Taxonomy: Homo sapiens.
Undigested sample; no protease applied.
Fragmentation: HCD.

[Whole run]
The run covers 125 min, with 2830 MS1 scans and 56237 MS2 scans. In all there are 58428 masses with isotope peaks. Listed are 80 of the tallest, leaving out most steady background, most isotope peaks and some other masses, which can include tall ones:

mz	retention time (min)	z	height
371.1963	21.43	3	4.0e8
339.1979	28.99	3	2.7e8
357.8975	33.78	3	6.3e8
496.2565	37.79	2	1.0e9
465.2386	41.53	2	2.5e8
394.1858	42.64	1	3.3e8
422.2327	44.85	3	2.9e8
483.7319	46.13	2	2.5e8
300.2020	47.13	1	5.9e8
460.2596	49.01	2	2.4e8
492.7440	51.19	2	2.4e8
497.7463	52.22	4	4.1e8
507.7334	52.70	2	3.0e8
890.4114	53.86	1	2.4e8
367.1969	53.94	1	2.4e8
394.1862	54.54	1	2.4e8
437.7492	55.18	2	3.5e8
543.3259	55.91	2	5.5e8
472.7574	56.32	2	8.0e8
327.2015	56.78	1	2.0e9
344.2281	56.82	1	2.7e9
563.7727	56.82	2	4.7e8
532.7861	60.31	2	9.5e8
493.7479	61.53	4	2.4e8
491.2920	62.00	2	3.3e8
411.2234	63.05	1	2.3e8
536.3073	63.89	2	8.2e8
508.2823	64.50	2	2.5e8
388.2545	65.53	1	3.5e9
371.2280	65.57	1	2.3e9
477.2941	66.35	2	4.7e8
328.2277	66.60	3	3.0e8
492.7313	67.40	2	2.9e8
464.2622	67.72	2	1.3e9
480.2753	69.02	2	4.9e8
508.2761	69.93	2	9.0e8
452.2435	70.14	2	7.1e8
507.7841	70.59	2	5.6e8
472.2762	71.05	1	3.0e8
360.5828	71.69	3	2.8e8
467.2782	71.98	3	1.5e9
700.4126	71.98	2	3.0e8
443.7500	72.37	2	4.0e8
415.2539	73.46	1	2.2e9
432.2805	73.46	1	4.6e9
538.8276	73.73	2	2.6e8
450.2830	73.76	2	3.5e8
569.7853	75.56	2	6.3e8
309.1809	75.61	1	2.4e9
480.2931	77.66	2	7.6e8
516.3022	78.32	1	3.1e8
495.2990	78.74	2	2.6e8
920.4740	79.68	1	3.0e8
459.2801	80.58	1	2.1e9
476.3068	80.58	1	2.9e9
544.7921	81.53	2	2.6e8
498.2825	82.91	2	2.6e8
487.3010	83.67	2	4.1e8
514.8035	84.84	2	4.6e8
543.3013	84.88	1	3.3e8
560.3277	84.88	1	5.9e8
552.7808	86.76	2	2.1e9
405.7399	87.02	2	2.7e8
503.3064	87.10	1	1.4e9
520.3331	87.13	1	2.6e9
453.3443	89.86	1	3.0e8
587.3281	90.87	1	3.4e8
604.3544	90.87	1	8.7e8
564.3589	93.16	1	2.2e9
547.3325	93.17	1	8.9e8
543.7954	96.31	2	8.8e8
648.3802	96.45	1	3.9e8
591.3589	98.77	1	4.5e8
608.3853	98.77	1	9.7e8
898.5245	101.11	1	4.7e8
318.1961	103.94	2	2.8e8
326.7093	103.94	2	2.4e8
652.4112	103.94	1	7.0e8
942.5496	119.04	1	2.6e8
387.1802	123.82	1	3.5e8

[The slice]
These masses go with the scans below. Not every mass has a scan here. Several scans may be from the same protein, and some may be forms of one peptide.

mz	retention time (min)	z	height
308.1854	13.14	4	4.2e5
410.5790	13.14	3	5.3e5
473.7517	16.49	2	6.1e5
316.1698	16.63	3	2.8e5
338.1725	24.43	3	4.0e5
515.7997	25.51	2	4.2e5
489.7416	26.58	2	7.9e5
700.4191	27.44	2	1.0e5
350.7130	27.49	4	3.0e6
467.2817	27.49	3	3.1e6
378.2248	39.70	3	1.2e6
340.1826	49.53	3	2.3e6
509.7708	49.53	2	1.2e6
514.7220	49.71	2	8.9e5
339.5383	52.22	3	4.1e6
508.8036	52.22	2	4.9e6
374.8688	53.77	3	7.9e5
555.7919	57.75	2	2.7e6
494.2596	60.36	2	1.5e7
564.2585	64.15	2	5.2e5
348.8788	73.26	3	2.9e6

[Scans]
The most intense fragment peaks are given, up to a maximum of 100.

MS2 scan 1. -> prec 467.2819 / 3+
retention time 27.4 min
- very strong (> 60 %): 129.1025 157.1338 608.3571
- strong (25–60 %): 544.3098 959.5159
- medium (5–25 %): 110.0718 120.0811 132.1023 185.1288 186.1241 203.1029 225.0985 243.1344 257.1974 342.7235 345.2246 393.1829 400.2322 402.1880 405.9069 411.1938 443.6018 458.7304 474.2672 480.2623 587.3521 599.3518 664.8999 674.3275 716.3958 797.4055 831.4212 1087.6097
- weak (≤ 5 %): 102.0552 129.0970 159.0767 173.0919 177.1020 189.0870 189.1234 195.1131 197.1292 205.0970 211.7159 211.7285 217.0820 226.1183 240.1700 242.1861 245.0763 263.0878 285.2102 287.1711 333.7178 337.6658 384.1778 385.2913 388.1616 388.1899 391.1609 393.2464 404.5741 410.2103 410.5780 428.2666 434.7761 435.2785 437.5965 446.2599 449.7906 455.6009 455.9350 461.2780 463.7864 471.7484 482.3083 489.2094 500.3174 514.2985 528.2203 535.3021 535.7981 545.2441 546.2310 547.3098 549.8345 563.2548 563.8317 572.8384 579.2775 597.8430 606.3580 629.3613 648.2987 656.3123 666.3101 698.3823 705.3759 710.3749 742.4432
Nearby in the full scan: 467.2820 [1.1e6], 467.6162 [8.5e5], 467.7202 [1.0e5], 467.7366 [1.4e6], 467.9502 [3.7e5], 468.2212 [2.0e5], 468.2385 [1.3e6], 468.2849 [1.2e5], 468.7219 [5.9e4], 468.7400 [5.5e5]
Ion assignments: 189.1234 y(2)+ +VA, 345.2246 y(3)+ +R, 474.2672 y(4)+ +E, 587.3521 y(5)+ +L, 716.3958 y(6)+ +E, 831.4212 y(7)+ +D, 959.5159 y(8)+ +K, 480.2623 y(8)++, 1087.6097 y(9)+ +K, 544.3098 y(9)++, 608.3571 y(10)++ +K, 405.9069 y(10)+++, 664.8999 y(11)++ +I, 443.6018 y(11)+++, 185.1288 b(2)+ +AI, 285.2102 b(5)++ +KKK, 342.7235 b(6)++ +D, 463.7864 b(8)++ +EL, 606.3580 b(10)++ +ER, 698.3823 y(6)-H2O+, 471.7484 y(8)-NH3++, 535.3021 y(9)-H2O++, 535.7981 y(9)-NH3++, 599.3518 y(10)-H2O++, 333.7178 b(6)-H2O++, 597.8430 b(10)-NH3++, 157.1338 a(2)+, 461.2780 prec-H2O+++, 217.0820 internal DE-CO, 242.1861 internal IK, 243.1344 internal EL, 245.0763 internal DE, 257.1974 internal KK, 385.2913 internal KKK, 500.3174 internal KKKD, 102.0552 immonium E
Potential peptides:
#1 AIKKKDELERVA [99%]
From: Small ribosomal subunit protein uS7 (RPS5, P46782)

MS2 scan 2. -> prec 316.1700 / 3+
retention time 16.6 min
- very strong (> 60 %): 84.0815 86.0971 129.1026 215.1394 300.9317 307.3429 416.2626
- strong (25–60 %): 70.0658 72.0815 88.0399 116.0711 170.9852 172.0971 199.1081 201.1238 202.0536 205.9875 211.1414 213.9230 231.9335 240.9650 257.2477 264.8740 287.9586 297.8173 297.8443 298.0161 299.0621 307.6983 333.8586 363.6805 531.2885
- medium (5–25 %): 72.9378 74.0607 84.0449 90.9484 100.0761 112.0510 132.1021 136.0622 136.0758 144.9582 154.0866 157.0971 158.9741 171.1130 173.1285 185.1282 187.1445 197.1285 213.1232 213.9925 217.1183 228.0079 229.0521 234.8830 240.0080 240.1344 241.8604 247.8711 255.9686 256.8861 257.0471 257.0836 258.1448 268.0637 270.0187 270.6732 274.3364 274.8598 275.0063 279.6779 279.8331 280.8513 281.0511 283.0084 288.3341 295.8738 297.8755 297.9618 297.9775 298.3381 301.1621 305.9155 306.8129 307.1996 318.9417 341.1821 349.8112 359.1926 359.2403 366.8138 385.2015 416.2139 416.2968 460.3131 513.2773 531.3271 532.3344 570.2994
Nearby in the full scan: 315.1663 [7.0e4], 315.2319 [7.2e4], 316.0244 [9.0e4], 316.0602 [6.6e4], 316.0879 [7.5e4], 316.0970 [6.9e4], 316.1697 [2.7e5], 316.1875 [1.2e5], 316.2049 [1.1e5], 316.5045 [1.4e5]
Ion assignments: 132.1021 y(1)+ +L, 359.2403 y(3)+ +RA, 416.2626 y(4)+ +G, 531.2885 y(5)+ +D, 258.1448 b(2)+ +KE, 359.1926 b(3)+ +T, 416.2139 b(4)+ +G, 185.1282 y(2)-H2O+, 513.2773 y(5)-H2O+, 570.2994 y(6)-H2O+, 240.1344 b(2)-H2O+, 341.1821 b(3)-H2O+, 363.6805 b(7)-H2O++, 74.0607 immonium T, 84.0449 immonium E-H2O, 84.0815 immonium K-NH3, 86.0971 immonium L/I, 88.0399 immonium D
Potential peptides:
#1 KETGDGRAL [90%]
From: Mediator of RNA polymerase II transcription subunit 14 (MED14, O60244)

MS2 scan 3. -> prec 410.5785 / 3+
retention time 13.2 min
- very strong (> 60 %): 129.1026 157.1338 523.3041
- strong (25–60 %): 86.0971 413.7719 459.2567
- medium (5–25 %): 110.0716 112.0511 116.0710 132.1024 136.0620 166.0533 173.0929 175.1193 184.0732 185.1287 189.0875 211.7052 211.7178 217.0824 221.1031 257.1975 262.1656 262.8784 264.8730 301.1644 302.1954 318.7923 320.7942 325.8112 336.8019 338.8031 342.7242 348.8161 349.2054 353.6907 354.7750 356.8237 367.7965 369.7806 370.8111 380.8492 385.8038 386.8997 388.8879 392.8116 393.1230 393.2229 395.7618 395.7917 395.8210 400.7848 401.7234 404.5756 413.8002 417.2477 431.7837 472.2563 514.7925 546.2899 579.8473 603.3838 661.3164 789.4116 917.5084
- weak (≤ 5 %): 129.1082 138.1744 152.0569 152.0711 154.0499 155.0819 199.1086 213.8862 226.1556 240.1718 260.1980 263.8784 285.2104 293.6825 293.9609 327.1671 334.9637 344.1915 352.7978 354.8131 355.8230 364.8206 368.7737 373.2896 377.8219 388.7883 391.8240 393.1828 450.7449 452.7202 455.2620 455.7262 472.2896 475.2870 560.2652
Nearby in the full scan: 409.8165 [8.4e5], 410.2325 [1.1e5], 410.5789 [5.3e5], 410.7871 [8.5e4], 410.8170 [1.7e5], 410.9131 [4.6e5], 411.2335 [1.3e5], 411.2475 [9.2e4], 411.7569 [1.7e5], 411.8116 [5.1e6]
Compared with scan 1, the neutral mass is about 170.11 Da lighter. The peaks in common include that scan's b(2)+, b(5)++ and b(6)++. Moved by the same mass: scan 1's y(3)+ to 175.1193 (y(1)+ here), y(5)+ to 417.2477 (y(3)+ here), y(6)+ to 546.2899 (y(4)+ here), y(7)+ to 661.3164 (y(5)+ here), y(8)+ to 789.4116 (y(6)+ here).
Ion assignments: 175.1193 y(1)+ +R, 417.2477 y(3)+ +LE, 546.2899 y(4)+ +E, 661.3164 y(5)+ +D, 789.4116 y(6)+ +K, 917.5084 y(7)+ +K, 459.2567 y(7)++, 523.3041 y(8)++ +K, 349.2054 y(8)+++, 579.8473 y(9)++ +I, 386.8997 y(9)+++, 185.1287 b(2)+ +AI, 285.2104 b(5)++ +KKK, 342.7242 b(6)++ +D, 450.7449 y(7)-NH3++, 514.7925 y(8)-NH3++, 157.1338 a(2)+, 404.5756 prec-H2O+++, 86.0971 immonium L/I
Potential peptides:
#1 AIKKKDELER [99%]
From: Small ribosomal subunit protein uS7 (RPS5, P46782)

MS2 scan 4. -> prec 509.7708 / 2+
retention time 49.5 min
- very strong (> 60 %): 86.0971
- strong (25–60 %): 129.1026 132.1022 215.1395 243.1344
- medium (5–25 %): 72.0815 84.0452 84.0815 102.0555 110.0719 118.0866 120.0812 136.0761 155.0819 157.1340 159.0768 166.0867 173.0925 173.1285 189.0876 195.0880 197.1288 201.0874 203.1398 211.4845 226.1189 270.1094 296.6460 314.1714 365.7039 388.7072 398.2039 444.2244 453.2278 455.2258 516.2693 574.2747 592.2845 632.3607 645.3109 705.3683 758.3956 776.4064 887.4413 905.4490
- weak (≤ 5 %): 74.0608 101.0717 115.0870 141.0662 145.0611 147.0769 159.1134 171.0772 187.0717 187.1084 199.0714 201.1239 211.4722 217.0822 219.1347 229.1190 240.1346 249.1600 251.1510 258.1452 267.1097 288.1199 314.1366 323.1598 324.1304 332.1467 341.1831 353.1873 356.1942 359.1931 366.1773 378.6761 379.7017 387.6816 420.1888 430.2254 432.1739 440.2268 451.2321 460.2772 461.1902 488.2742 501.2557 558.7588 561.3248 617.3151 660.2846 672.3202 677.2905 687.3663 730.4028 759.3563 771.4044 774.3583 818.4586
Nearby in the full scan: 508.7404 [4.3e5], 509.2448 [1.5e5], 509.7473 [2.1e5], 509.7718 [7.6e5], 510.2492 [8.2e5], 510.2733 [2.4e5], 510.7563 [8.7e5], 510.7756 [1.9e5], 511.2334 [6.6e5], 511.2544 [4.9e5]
Ion assignments: 132.1022 y(1)+ +L, 398.2039 y(3)+ +HE, 455.2258 y(4)+ +G, 592.2845 y(5)+ +H, 296.6460 y(5)++, 705.3683 y(6)+ +L, 353.1873 y(6)++, 776.4064 y(7)+ +A, 388.7072 y(7)++, 905.4490 y(8)+ +E, 453.2278 y(8)++, 243.1344 b(2)+ +IE, 314.1714 b(3)+ +A, 758.3956 b(7)+, 379.7017 b(7)++, 887.4413 b(8)+ +E, 444.2244 b(8)++, 574.2747 y(5)-H2O+, 215.1395 a(2)+, 730.4028 a(7)+, 501.2557 prec-NH3++, 173.0925 internal EA-CO, 195.0880 internal HG, 201.0874 internal EA, 251.1510 internal LH, 267.1097 internal HE, 324.1304 internal GHE, 332.1467 internal HGH, 451.2321 internal EALH, 461.1902 internal HGHE, 84.0452 immonium E-H2O, 86.0971 immonium L/I, 102.0555 immonium E, 110.0719 immonium H
Potential peptides:
#1 IEALHGHEL [99%]
From: RNA-binding protein 14 (RBM14, Q96PK6)

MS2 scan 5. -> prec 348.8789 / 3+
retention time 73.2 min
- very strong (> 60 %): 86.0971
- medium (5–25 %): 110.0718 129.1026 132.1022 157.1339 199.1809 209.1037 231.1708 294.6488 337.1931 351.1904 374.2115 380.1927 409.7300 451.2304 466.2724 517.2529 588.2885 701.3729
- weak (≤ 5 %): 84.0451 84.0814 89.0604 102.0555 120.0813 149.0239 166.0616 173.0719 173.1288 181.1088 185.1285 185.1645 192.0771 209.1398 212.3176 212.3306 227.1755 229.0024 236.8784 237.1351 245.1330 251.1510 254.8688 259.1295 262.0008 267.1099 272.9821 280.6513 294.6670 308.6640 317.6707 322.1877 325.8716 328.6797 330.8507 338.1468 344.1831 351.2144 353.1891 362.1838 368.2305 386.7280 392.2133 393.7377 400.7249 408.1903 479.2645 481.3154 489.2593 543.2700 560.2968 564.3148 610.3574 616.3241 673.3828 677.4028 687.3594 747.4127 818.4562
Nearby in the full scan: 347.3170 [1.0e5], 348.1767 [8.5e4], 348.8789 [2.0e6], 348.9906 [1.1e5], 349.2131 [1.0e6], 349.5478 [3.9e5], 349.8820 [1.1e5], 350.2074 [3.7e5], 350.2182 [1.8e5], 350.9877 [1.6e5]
Ion assignments: 132.1022 y(1)+ +L, 231.1708 y(2)+ +V, 368.2305 y(3)+ +H, 481.3154 y(4)+ +I, 610.3574 y(5)+ +E, 747.4127 y(6)+ +H, 374.2115 y(6)++, 818.4562 y(7)+ +A, 409.7300 y(7)++, 466.2724 y(8)++ +L, 227.1755 b(2)+ +IL, 564.3148 b(5)+ +AHE, 677.4028 b(6)+ +I, 400.7249 y(7)-H2O++, 199.1809 a(2)+, 157.1339 internal LA-CO, 181.1088 internal AH-CO, 185.1285 internal LA, 209.1037 internal AH, 209.1398 internal HV-CO, 237.1351 internal HV, 251.1510 internal IH, 267.1099 internal HE, 322.1877 internal LAH, 338.1468 internal AHE, 362.1838 internal HEI-H2O, 380.1927 internal HEI, 451.2304 internal LAHE, 479.2645 internal EIHV, 517.2529 internal HEIH, 84.0451 immonium E-H2O, 86.0971 immonium L/I, 102.0555 immonium E, 110.0718 immonium H
Potential peptides:
#1 ILAHEIHVL [99%]
From: Serum paraoxonase/arylesterase 2 (PON2, Q15165)

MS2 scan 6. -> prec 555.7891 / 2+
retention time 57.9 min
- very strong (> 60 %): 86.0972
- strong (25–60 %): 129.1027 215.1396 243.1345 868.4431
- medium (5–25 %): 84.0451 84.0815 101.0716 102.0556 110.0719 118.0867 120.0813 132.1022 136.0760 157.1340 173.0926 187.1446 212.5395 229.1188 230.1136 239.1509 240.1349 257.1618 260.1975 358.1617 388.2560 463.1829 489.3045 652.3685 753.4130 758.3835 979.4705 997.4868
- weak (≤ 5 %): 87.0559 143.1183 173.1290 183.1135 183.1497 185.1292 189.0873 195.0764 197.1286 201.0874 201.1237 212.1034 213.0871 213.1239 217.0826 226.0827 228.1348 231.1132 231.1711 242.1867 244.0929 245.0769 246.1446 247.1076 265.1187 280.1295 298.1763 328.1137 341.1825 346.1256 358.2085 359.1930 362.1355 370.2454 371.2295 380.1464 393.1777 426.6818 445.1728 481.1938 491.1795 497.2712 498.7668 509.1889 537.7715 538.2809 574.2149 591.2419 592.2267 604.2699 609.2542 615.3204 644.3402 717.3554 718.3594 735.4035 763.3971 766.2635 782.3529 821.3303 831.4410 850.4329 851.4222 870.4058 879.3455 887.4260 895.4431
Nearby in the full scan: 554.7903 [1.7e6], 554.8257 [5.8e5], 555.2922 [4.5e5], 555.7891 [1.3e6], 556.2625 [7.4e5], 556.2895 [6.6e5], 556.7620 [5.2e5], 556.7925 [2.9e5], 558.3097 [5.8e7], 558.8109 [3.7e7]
Ion assignments: 132.1022 y(1)+ +L, 260.1975 y(2)+ +K, 388.2560 y(3)+ +Q, 489.3045 y(4)+ +T, 652.3685 y(5)+ +Y, 753.4130 y(6)+ +T, 868.4431 y(7)+ +D, 997.4868 y(8)+ +E, 243.1345 b(2)+ +IE, 358.1617 b(3)+ +D, 979.4705 b(8)+, 242.1867 y(2)-H2O+, 370.2454 y(3)-H2O+, 371.2295 y(3)-NH3+, 735.4035 y(6)-H2O+, 850.4329 y(7)-H2O+, 851.4222 y(7)-NH3+, 215.1396 a(2)+, 189.0873 internal DT-CO, 212.1034 internal TQ-H2O, 217.0826 internal DT, 230.1136 internal TQ, 245.0769 internal ED, 247.1076 internal TY-H2O, 257.1618 internal QK, 265.1187 internal TY, 328.1137 internal EDT-H2O, 346.1256 internal EDT, 358.2085 internal TQK, 362.1355 internal DTY-H2O, 380.1464 internal DTY, 393.1777 internal YTQ, 481.1938 internal DTYT, 509.1889 internal EDTY, 84.0451 immonium E-H2O, 84.0815 immonium K-NH3, 86.0972 immonium L/I, 101.0716 immonium Q, 102.0556 immonium E, 136.0760 immonium Y
Potential peptides:
#1 IEDTYTQKL [99%]
From: Anion exchange protein 2 (SLC4A2, P04920)

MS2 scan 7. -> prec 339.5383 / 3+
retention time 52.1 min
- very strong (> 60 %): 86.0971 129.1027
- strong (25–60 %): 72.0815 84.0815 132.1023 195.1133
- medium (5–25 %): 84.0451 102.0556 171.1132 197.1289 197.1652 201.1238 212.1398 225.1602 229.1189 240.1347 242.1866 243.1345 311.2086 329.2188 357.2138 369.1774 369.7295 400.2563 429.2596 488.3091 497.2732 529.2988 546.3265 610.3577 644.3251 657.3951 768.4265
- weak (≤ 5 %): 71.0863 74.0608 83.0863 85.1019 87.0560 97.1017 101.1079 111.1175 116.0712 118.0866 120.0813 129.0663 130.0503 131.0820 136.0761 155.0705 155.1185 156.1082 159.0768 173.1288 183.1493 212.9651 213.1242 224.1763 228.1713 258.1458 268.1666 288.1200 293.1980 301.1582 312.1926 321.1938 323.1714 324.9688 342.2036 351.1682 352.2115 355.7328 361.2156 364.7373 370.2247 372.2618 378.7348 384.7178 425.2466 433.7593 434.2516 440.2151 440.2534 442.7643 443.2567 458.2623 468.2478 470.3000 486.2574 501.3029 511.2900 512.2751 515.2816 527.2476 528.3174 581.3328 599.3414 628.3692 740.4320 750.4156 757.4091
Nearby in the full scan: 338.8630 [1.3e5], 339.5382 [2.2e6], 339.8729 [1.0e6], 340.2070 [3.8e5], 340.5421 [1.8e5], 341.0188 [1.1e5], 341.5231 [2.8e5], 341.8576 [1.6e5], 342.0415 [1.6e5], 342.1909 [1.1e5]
Ion assignments: 132.1023 y(1)+ +I, 488.3091 y(4)+ +KVE, 242.1866 b(2)+ +KL, 329.2188 b(3)+ +S, 400.2563 b(4)+ +A, 529.2988 b(5)+ +E, 657.3951 b(6)+ +K, 378.7348 b(7)++ +V, 443.2567 b(8)++ +E, 243.1345 y(2)-H2O+, 342.2036 y(3)-H2O+, 470.3000 y(4)-H2O+, 599.3414 y(5)-H2O+, 757.4091 y(7)-H2O+, 224.1763 b(2)-H2O+, 225.1602 b(2)-NH3+, 311.2086 b(3)-H2O+, 312.1926 b(3)-NH3+, 156.1082 b(3)-H2O++, 511.2900 b(5)-H2O+, 512.2751 b(5)-NH3+, 369.7295 b(7)-H2O++, 370.2247 b(7)-NH3++, 434.2516 b(8)-H2O++, 101.1079 a(1)+, 372.2618 a(4)+, 501.3029 a(5)+, 131.0820 internal SA-CO, 159.0768 internal SA, 173.1288 internal LS-CO, 201.1238 internal LS, 228.1713 internal KV, 229.1189 internal VE, 240.1347 internal EK-H2O, 258.1458 internal EK, 288.1200 internal SAE, 357.2138 internal EKV, 486.2574 internal EKVE, 72.0815 immonium V, 84.0451 immonium E-H2O, 84.0815 immonium K-NH3, 86.0971 immonium L/I, 102.0556 immonium E
Potential peptides:
#1 KLSAEKVEI [99%]
From: Proteasome subunit alpha type-4 (PSMA4, P25789)

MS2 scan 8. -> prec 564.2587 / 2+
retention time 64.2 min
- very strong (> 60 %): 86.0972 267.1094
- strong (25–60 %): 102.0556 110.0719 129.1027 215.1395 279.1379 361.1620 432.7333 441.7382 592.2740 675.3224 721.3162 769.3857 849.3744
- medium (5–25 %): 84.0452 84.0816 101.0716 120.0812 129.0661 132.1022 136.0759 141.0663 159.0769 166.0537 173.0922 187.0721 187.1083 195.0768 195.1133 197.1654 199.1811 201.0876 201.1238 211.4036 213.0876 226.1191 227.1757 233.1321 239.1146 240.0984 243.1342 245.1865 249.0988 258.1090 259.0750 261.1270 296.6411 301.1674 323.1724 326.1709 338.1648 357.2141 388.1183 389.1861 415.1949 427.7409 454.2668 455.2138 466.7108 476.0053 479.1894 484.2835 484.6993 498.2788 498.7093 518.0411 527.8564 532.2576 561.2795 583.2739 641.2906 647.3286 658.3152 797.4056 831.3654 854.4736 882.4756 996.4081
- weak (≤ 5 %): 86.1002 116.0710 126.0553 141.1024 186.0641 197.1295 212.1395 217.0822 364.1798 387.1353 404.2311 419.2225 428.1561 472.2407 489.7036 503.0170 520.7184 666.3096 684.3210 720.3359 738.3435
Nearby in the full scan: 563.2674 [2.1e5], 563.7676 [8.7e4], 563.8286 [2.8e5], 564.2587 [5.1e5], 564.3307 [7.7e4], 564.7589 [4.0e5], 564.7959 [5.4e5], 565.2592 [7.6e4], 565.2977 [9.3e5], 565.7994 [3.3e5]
Ion assignments: 132.1022 y(1)+ +L, 279.1379 y(2)+ +M[Oxidation], 267.1094 b(2)+ +HE, 479.1894 b(4)+ +PD, 240.0984 b(4)++, 592.2740 b(5)+ +I, 296.6411 b(5)++, 721.3162 b(6)+ +E, 361.1620 b(6)++, 849.3744 b(7)+ +Q, 996.4081 b(8)+ +M[Oxidation], 498.7093 b(8)++, 215.1395 y(2)-CH4SO+, 261.1270 y(2)-H2O+, 389.1861 y(3)-H2O+, 472.2407 y(4)-CH4SO+, 797.4056 y(7)-CH4SO+, 249.0988 b(2)-H2O+, 831.3654 b(7)-H2O+, 489.7036 b(8)-H2O++, 239.1146 a(2)+, 532.2576 prec-CH4SO++, 326.1709 internal PDI, 455.2138 internal EPDI, 583.2739 internal PDIEQ, 84.0452 immonium E-H2O, 86.0972 immonium L/I, 101.0716 immonium Q, 102.0556 immonium E, 110.0719 immonium H
Potential peptides:
#1 HEPDIEQM[Oxidation]L [99%]
From: Stonin-1 (STON1, Q9Y6Q2)
Likely also present: REEPEKIIL/2 at m/z 563.83, with 245.1865 y(2)+, 415.1949 b(3)+, 641.2906 b(5)+, 769.3857 b(6)+, 882.4756 b(7)+

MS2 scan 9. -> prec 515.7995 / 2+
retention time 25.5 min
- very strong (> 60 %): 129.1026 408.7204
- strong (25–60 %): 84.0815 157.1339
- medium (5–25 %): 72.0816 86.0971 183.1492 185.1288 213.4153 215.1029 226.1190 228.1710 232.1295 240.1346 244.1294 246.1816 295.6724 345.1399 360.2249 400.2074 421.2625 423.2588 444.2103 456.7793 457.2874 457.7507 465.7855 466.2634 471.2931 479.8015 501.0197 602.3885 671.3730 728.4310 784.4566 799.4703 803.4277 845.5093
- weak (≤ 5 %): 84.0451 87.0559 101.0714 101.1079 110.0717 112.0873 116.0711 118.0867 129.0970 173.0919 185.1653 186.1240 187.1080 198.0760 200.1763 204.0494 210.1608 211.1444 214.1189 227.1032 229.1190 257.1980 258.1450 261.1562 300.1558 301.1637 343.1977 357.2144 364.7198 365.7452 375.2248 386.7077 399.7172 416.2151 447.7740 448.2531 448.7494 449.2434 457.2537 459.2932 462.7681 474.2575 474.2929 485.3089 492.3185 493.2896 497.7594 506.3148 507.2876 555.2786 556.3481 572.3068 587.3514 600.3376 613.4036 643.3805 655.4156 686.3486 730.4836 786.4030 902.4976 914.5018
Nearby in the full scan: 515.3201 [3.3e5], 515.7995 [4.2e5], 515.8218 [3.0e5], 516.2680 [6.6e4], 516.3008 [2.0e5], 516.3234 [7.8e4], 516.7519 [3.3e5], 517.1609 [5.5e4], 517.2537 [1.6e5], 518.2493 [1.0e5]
Ion assignments: 118.0867 y(1)+ +V, 232.1295 y(2)+ +N, 360.2249 y(3)+ +K, 459.2932 y(4)+ +V, 587.3514 y(5)+ +Q, 803.4277 y(7)+ +SE, 902.4976 y(8)+ +V, 228.1710 b(2)+ +KV, 572.3068 b(5)+ +SEQ, 671.3730 b(6)+ +V, 799.4703 b(7)+ +K, 214.1189 y(2)-H2O+, 215.1029 y(2)-NH3+, 343.1977 y(3)-NH3+, 786.4030 y(7)-NH3+, 210.1608 b(2)-H2O+, 211.1444 b(2)-NH3+, 555.2786 b(5)-NH3+, 448.2531 b(8)-H2O++, 448.7494 b(8)-NH3++, 101.1079 a(1)+, 200.1763 a(2)+, 643.3805 a(6)+, 507.2876 prec-NH3++, 72.0816 immonium V, 84.0451 immonium E-H2O, 84.0815 immonium K-NH3, 87.0559 immonium N, 101.0714 immonium Q
Potential peptides:
#1 KVSEQVKNV [99%]
From: Peptidyl-prolyl cis-trans isomerase FKBP3 (FKBP3, Q00688)

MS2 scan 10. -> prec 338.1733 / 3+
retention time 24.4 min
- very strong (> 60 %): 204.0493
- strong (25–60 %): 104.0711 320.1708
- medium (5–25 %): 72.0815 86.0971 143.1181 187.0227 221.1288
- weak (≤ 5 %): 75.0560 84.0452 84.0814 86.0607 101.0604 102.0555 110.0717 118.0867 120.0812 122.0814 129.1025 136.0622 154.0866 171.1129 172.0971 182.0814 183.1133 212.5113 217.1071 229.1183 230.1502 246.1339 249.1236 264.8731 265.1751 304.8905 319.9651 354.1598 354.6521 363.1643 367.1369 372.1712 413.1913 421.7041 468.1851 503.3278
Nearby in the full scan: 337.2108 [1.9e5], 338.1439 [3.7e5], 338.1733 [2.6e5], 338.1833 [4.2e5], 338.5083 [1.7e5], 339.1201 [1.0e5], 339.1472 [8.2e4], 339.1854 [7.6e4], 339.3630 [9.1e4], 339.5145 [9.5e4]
Ion assignments: 118.0867 y(1)+ +V, 421.7041 y(7)++, 171.1129 b(2)+ +GI, 229.1183 y(2)-H2O+, 413.1913 y(7)-NH3++, 143.1181 a(2)+, 72.0815 immonium V, 84.0452 immonium E-H2O, 84.0814 immonium K-NH3, 86.0971 immonium L/I, 102.0555 immonium E, 110.0717 immonium H
Potential peptides:
#1 GIDNHTKEV [80%]
#2 another sequence or form [20%]
From: Serine/threonine-protein kinase 25 (STK25, O00506), if the peptide is right

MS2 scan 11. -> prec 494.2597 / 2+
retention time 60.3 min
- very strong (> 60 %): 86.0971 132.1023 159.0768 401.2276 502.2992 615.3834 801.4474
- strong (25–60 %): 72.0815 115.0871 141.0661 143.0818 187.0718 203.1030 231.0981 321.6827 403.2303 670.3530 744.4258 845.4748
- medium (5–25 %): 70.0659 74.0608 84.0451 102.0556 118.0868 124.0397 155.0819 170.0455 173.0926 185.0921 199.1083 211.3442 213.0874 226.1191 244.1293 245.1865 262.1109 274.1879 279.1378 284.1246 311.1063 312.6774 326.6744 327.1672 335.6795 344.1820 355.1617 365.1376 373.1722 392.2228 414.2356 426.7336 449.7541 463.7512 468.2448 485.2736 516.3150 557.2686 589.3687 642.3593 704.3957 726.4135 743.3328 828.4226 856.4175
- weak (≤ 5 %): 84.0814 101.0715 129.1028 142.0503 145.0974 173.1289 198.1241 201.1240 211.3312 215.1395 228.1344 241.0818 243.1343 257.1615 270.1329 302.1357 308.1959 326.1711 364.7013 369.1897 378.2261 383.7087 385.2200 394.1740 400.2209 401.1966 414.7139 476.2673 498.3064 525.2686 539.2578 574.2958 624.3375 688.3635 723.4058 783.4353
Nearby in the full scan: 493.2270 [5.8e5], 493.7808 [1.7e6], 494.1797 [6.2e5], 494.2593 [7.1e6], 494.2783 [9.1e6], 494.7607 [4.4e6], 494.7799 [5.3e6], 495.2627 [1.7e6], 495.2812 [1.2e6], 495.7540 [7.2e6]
Ion assignments: 132.1023 y(1)+ +L, 245.1865 y(2)+ +L, 589.3687 y(5)+ +RTS, 704.3957 y(6)+ +D, 801.4474 y(7)+ +P, 401.2276 y(7)++, 187.0718 b(2)+ +GE, 284.1246 b(3)+ +P, 743.3328 b(7)+, 856.4175 b(8)+ +L, 783.4353 y(7)-H2O+, 392.2228 y(7)-H2O++, 159.0768 a(2)+, 828.4226 a(8)+, 369.1897 internal PDR, 557.2686 internal PDRTS, 670.3530 internal PDRTSL, 70.0659 immonium P, 74.0608 immonium T, 84.0451 immonium E-H2O, 86.0971 immonium L/I, 102.0556 immonium E
Potential peptides:
#1 GEPDRTSLL [95%]
From: Oxysterol-binding protein-related protein 8 (OSBPL8, Q9BZF1)

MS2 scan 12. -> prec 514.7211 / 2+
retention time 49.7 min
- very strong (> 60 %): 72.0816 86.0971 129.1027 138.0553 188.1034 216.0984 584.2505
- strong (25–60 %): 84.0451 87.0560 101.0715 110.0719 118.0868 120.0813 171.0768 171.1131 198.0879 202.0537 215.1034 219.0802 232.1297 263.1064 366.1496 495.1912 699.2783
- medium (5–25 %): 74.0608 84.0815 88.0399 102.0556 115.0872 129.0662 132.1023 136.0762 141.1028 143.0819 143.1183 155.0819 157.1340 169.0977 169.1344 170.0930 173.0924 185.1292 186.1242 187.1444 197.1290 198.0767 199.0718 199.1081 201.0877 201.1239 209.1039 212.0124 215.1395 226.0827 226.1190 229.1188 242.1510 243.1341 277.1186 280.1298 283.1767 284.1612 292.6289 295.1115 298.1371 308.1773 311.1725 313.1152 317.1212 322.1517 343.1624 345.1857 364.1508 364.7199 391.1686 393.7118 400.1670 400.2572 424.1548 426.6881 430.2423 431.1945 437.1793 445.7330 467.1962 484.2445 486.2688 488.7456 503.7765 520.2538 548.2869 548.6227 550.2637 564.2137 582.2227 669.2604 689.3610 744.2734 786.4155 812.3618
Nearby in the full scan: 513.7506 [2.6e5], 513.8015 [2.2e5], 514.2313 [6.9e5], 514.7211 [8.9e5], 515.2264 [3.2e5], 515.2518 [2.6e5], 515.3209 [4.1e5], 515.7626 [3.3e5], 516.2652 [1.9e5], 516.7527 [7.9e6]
Ion assignments: 118.0868 y(1)+ +V, 232.1297 y(2)+ +N, 219.0802 b(2)+ +AM[Oxidation], 366.1496 b(3)+ +F, 495.1912 b(4)+ +E, 582.2227 b(5)+ +S, 669.2604 b(6)+ +S, 215.1034 y(2)-NH3+, 343.1624 y(3)-NH3+, 155.0819 b(2)-CH4SO+, 431.1945 b(4)-CH4SO+, 564.2137 b(5)-H2O+, 467.1962 a(4)+, 72.0816 immonium V, 84.0451 immonium E-H2O, 87.0560 immonium N, 101.0715 immonium Q, 102.0556 immonium E, 120.0813 immonium F
Potential peptides:
#1 AM[Oxidation]FESSQNV [99%]
From: Exportin-4 (XPO4, Q9C0E2)

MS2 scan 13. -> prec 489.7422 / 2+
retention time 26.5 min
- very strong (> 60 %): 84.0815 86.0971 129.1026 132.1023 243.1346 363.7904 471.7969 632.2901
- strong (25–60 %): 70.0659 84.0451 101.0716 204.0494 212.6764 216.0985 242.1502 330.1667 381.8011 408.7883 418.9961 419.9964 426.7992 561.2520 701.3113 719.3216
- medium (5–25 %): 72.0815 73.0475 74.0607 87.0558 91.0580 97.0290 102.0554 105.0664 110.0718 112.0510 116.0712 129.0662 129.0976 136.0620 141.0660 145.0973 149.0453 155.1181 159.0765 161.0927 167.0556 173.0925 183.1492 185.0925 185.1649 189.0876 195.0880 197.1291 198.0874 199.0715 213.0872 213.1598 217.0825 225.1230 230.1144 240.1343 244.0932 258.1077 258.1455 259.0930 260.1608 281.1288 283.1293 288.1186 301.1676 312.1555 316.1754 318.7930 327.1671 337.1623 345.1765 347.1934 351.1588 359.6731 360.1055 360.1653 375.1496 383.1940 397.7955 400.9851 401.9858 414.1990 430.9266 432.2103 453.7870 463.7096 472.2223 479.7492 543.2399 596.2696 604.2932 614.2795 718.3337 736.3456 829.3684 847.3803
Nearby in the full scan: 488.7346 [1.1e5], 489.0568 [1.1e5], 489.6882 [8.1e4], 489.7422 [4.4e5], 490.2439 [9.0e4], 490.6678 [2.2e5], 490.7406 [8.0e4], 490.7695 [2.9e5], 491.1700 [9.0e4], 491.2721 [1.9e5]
Ion assignments: 132.1023 y(1)+ +L, 260.1608 y(2)+ +Q, 347.1934 y(3)+ +S, 258.1455 b(2)+ +KE, 345.1765 b(3)+ +S, 432.2103 b(4)+ +S, 561.2520 b(5)+ +E, 281.1288 b(5)++, 632.2901 b(6)+ +A, 719.3216 b(7)+ +S, 360.1653 b(7)++, 847.3803 b(8)+ +Q, 242.1502 y(2)-H2O+, 243.1346 y(2)-NH3+, 330.1667 y(3)-NH3+, 240.1343 b(2)-H2O+, 327.1671 b(3)-H2O+, 414.1990 b(4)-H2O+, 543.2399 b(5)-H2O+, 614.2795 b(6)-H2O+, 701.3113 b(7)-H2O+, 351.1588 b(7)-H2O++, 829.3684 b(8)-H2O+, 604.2932 a(6)+, 288.1186 internal SEA, 375.1496 internal SSEA, 84.0451 immonium E-H2O, 84.0815 immonium K-NH3, 86.0971 immonium L/I, 101.0716 immonium Q, 102.0554 immonium E
Potential peptides:
#1 KESSEASQL [99%]
From: F-box only protein 34 (FBXO34, Q9NWN3)

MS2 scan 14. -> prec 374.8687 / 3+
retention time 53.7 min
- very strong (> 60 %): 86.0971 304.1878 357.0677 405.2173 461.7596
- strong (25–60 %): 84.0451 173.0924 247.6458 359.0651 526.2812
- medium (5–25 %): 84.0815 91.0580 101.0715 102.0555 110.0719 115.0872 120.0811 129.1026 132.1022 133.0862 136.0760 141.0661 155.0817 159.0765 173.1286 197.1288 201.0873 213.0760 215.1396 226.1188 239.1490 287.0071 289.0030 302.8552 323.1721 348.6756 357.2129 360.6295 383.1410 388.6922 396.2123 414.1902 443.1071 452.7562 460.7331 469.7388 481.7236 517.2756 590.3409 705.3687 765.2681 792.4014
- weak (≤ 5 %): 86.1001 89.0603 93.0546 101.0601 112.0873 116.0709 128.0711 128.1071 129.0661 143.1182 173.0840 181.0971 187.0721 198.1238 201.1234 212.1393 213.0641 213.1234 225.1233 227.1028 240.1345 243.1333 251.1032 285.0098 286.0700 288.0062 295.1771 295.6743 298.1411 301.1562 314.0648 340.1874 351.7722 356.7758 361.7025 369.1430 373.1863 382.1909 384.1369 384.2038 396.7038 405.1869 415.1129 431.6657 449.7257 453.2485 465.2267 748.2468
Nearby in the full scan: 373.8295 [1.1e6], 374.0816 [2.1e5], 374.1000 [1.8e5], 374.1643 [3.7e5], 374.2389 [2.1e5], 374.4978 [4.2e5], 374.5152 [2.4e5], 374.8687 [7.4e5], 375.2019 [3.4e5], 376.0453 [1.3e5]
Ion assignments: 132.1022 y(1)+ +L, 304.1878 y(4)++ +YRR, 361.7025 y(5)++ +D, 405.2173 y(6)++ +S, 461.7596 y(7)++ +L, 526.2812 y(8)++ +E, 201.0873 b(2)+ +AE, 590.3409 y(4)-NH3+, 295.6743 y(4)-NH3++, 705.3687 y(5)-NH3+, 792.4014 y(6)-NH3+, 396.2123 y(6)-H2O++, 396.7038 y(6)-NH3++, 452.7562 y(7)-H2O++, 453.2485 y(7)-NH3++, 517.2756 y(8)-H2O++, 173.0924 a(2)+, 173.1286 internal LS-CO, 201.1234 internal LS, 215.1396 internal EL-CO, 225.1233 internal EL-H2O, 243.1333 internal EL, 84.0451 immonium E-H2O, 86.0971 immonium L/I, 102.0555 immonium E, 112.0873 immonium R-NH3, 136.0760 immonium Y
Potential peptides:
#1 AELSDYRRL [99%]
From: RNA-binding protein 14 (RBM14, Q96PK6)

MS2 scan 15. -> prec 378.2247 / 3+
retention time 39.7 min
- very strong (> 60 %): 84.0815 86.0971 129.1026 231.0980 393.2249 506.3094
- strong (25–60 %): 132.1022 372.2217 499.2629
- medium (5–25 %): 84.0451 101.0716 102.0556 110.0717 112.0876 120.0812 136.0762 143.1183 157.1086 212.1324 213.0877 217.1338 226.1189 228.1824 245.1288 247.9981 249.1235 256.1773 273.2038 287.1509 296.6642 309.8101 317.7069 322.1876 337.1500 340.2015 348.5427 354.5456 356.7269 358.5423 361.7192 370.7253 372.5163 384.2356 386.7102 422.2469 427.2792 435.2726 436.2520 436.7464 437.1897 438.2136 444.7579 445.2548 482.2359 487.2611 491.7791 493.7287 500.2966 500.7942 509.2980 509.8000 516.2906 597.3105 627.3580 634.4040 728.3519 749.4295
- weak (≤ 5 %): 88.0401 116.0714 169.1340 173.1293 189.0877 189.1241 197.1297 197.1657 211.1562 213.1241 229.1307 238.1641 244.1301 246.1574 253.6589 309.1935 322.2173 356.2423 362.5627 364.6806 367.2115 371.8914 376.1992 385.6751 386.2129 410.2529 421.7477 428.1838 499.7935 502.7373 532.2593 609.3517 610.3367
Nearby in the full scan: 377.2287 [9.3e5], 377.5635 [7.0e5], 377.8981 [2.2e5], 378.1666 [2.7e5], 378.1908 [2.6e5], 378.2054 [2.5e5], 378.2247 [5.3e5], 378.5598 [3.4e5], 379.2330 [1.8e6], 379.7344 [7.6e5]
Ion assignments: 246.1574 y(2)+ +RA, 393.2249 y(3)+ +F, 506.3094 y(4)+ +I, 253.6589 y(4)++, 634.4040 y(5)+ +K, 317.7069 y(5)++, 749.4295 y(6)+ +D, 256.1773 b(2)+ +RV, 384.2356 b(3)+ +Q, 499.2629 b(4)+ +D, 627.3580 b(5)+ +K, 370.7253 b(6)++ +I, 229.1307 y(2)-NH3+, 376.1992 y(3)-NH3+, 309.1935 y(5)-NH3++, 238.1641 b(2)-H2O+, 367.2115 b(3)-NH3+, 482.2359 b(4)-NH3+, 609.3517 b(5)-H2O+, 610.3367 b(5)-NH3+, 361.7192 b(6)-H2O++, 228.1824 a(2)+, 356.2423 a(3)+, 372.2217 prec-H2O+++, 84.0451 immonium Q-NH3, 84.0815 immonium K-NH3, 86.0971 immonium L/I, 88.0401 immonium D, 101.0716 immonium Q, 112.0876 immonium R-NH3, 120.0812 immonium F
Potential peptides:
#1 RVQDKIFRA [99%]
From: Zinc finger and BTB domain-containing protein 44 (ZBTB44, Q8NCP5)

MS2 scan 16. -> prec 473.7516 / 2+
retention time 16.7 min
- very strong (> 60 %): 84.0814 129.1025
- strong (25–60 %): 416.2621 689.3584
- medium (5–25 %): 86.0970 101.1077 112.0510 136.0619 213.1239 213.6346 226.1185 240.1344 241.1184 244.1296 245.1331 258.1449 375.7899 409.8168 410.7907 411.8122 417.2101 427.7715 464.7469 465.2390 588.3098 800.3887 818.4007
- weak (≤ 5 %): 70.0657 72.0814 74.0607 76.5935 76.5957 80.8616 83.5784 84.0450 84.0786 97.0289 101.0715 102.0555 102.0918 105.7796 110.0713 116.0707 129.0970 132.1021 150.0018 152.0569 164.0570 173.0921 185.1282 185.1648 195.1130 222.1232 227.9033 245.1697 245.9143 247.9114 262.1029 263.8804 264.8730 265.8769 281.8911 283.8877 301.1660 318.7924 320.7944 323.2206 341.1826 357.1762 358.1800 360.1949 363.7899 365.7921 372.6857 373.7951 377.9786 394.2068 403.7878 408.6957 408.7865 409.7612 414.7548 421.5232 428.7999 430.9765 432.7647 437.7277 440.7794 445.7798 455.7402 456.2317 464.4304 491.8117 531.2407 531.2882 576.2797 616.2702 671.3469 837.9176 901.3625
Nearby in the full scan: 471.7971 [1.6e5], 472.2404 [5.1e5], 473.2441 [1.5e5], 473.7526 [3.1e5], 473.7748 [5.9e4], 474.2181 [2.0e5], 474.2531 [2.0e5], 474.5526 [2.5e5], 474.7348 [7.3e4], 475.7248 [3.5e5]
Same neutral mass as scan 2, in a different charge state and at about the same time. Recurring here: scan 2's b(2)+, y(1)+, y(4)+ and y(5)+.
Ion assignments: 132.1021 y(1)+ +L, 416.2621 y(4)+ +GRA, 531.2882 y(5)+ +D, 588.3098 y(6)+ +G, 689.3584 y(7)+ +T, 818.4007 y(8)+ +E, 258.1449 b(2)+ +KE, 531.2407 b(5)+ +TGD, 372.6857 b(7)++ +GR, 185.1282 y(2)-H2O+, 671.3469 y(7)-H2O+, 800.3887 y(8)-H2O+, 240.1344 b(2)-H2O+, 241.1184 b(2)-NH3+, 341.1826 b(3)-H2O+, 101.1077 a(1)+, 464.7469 prec-H2O++, 465.2390 prec-NH3++, 74.0607 immonium T, 84.0450 immonium E-H2O, 84.0814 immonium K-NH3, 86.0970 immonium L/I, 102.0555 immonium E
Potential peptides:
#1 KETGDGRAL [99%]
From: Mediator of RNA polymerase II transcription subunit 14 (MED14, O60244)

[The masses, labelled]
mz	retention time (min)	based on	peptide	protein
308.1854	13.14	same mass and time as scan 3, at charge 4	AIKKKDELER	RPS5
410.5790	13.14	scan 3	AIKKKDELER	RPS5
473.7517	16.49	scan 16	KETGDGRAL	MED14
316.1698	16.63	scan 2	KETGDGRAL	MED14
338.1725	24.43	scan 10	GIDNHTKEV (uncertain)	STK25, if the peptide is right
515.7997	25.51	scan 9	KVSEQVKNV	FKBP3
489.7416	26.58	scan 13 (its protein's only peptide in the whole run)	KESSEASQL	FBXO34 (rests on one peptide)
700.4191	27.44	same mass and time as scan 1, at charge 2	AIKKKDELERVA	RPS5
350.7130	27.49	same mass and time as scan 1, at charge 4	AIKKKDELERVA	RPS5
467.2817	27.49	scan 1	AIKKKDELERVA	RPS5
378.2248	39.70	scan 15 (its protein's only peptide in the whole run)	RVQDKIFRA	ZBTB44 (rests on one peptide)
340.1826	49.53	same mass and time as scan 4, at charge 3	IEALHGHEL	RBM14
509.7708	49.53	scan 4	IEALHGHEL	RBM14
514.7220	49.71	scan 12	AM[Oxidation]FESSQNV	XPO4
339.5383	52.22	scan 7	KLSAEKVEI	PSMA4
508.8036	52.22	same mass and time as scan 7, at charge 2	KLSAEKVEI	PSMA4
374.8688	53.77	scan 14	AELSDYRRL	RBM14
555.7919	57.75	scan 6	IEDTYTQKL	SLC4A2
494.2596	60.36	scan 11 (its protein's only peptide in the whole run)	GEPDRTSLL	OSBPL8 (rests on one peptide)
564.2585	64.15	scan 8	HEPDIEQM[Oxidation]L	STON1
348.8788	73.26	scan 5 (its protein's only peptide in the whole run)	ILAHEIHVL	PON2 (rests on one peptide)

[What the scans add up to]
- Scans 1 and 3: 2 peptides of Small ribosomal subunit protein uS7 (RPS5, P46782). These scans cover residues 189-200 of its 204 residues.
- Scans 4 and 14: 2 peptides of RNA-binding protein 14 (RBM14, Q96PK6). These scans cover residues 52-60 and 609-617 of its 669 residues.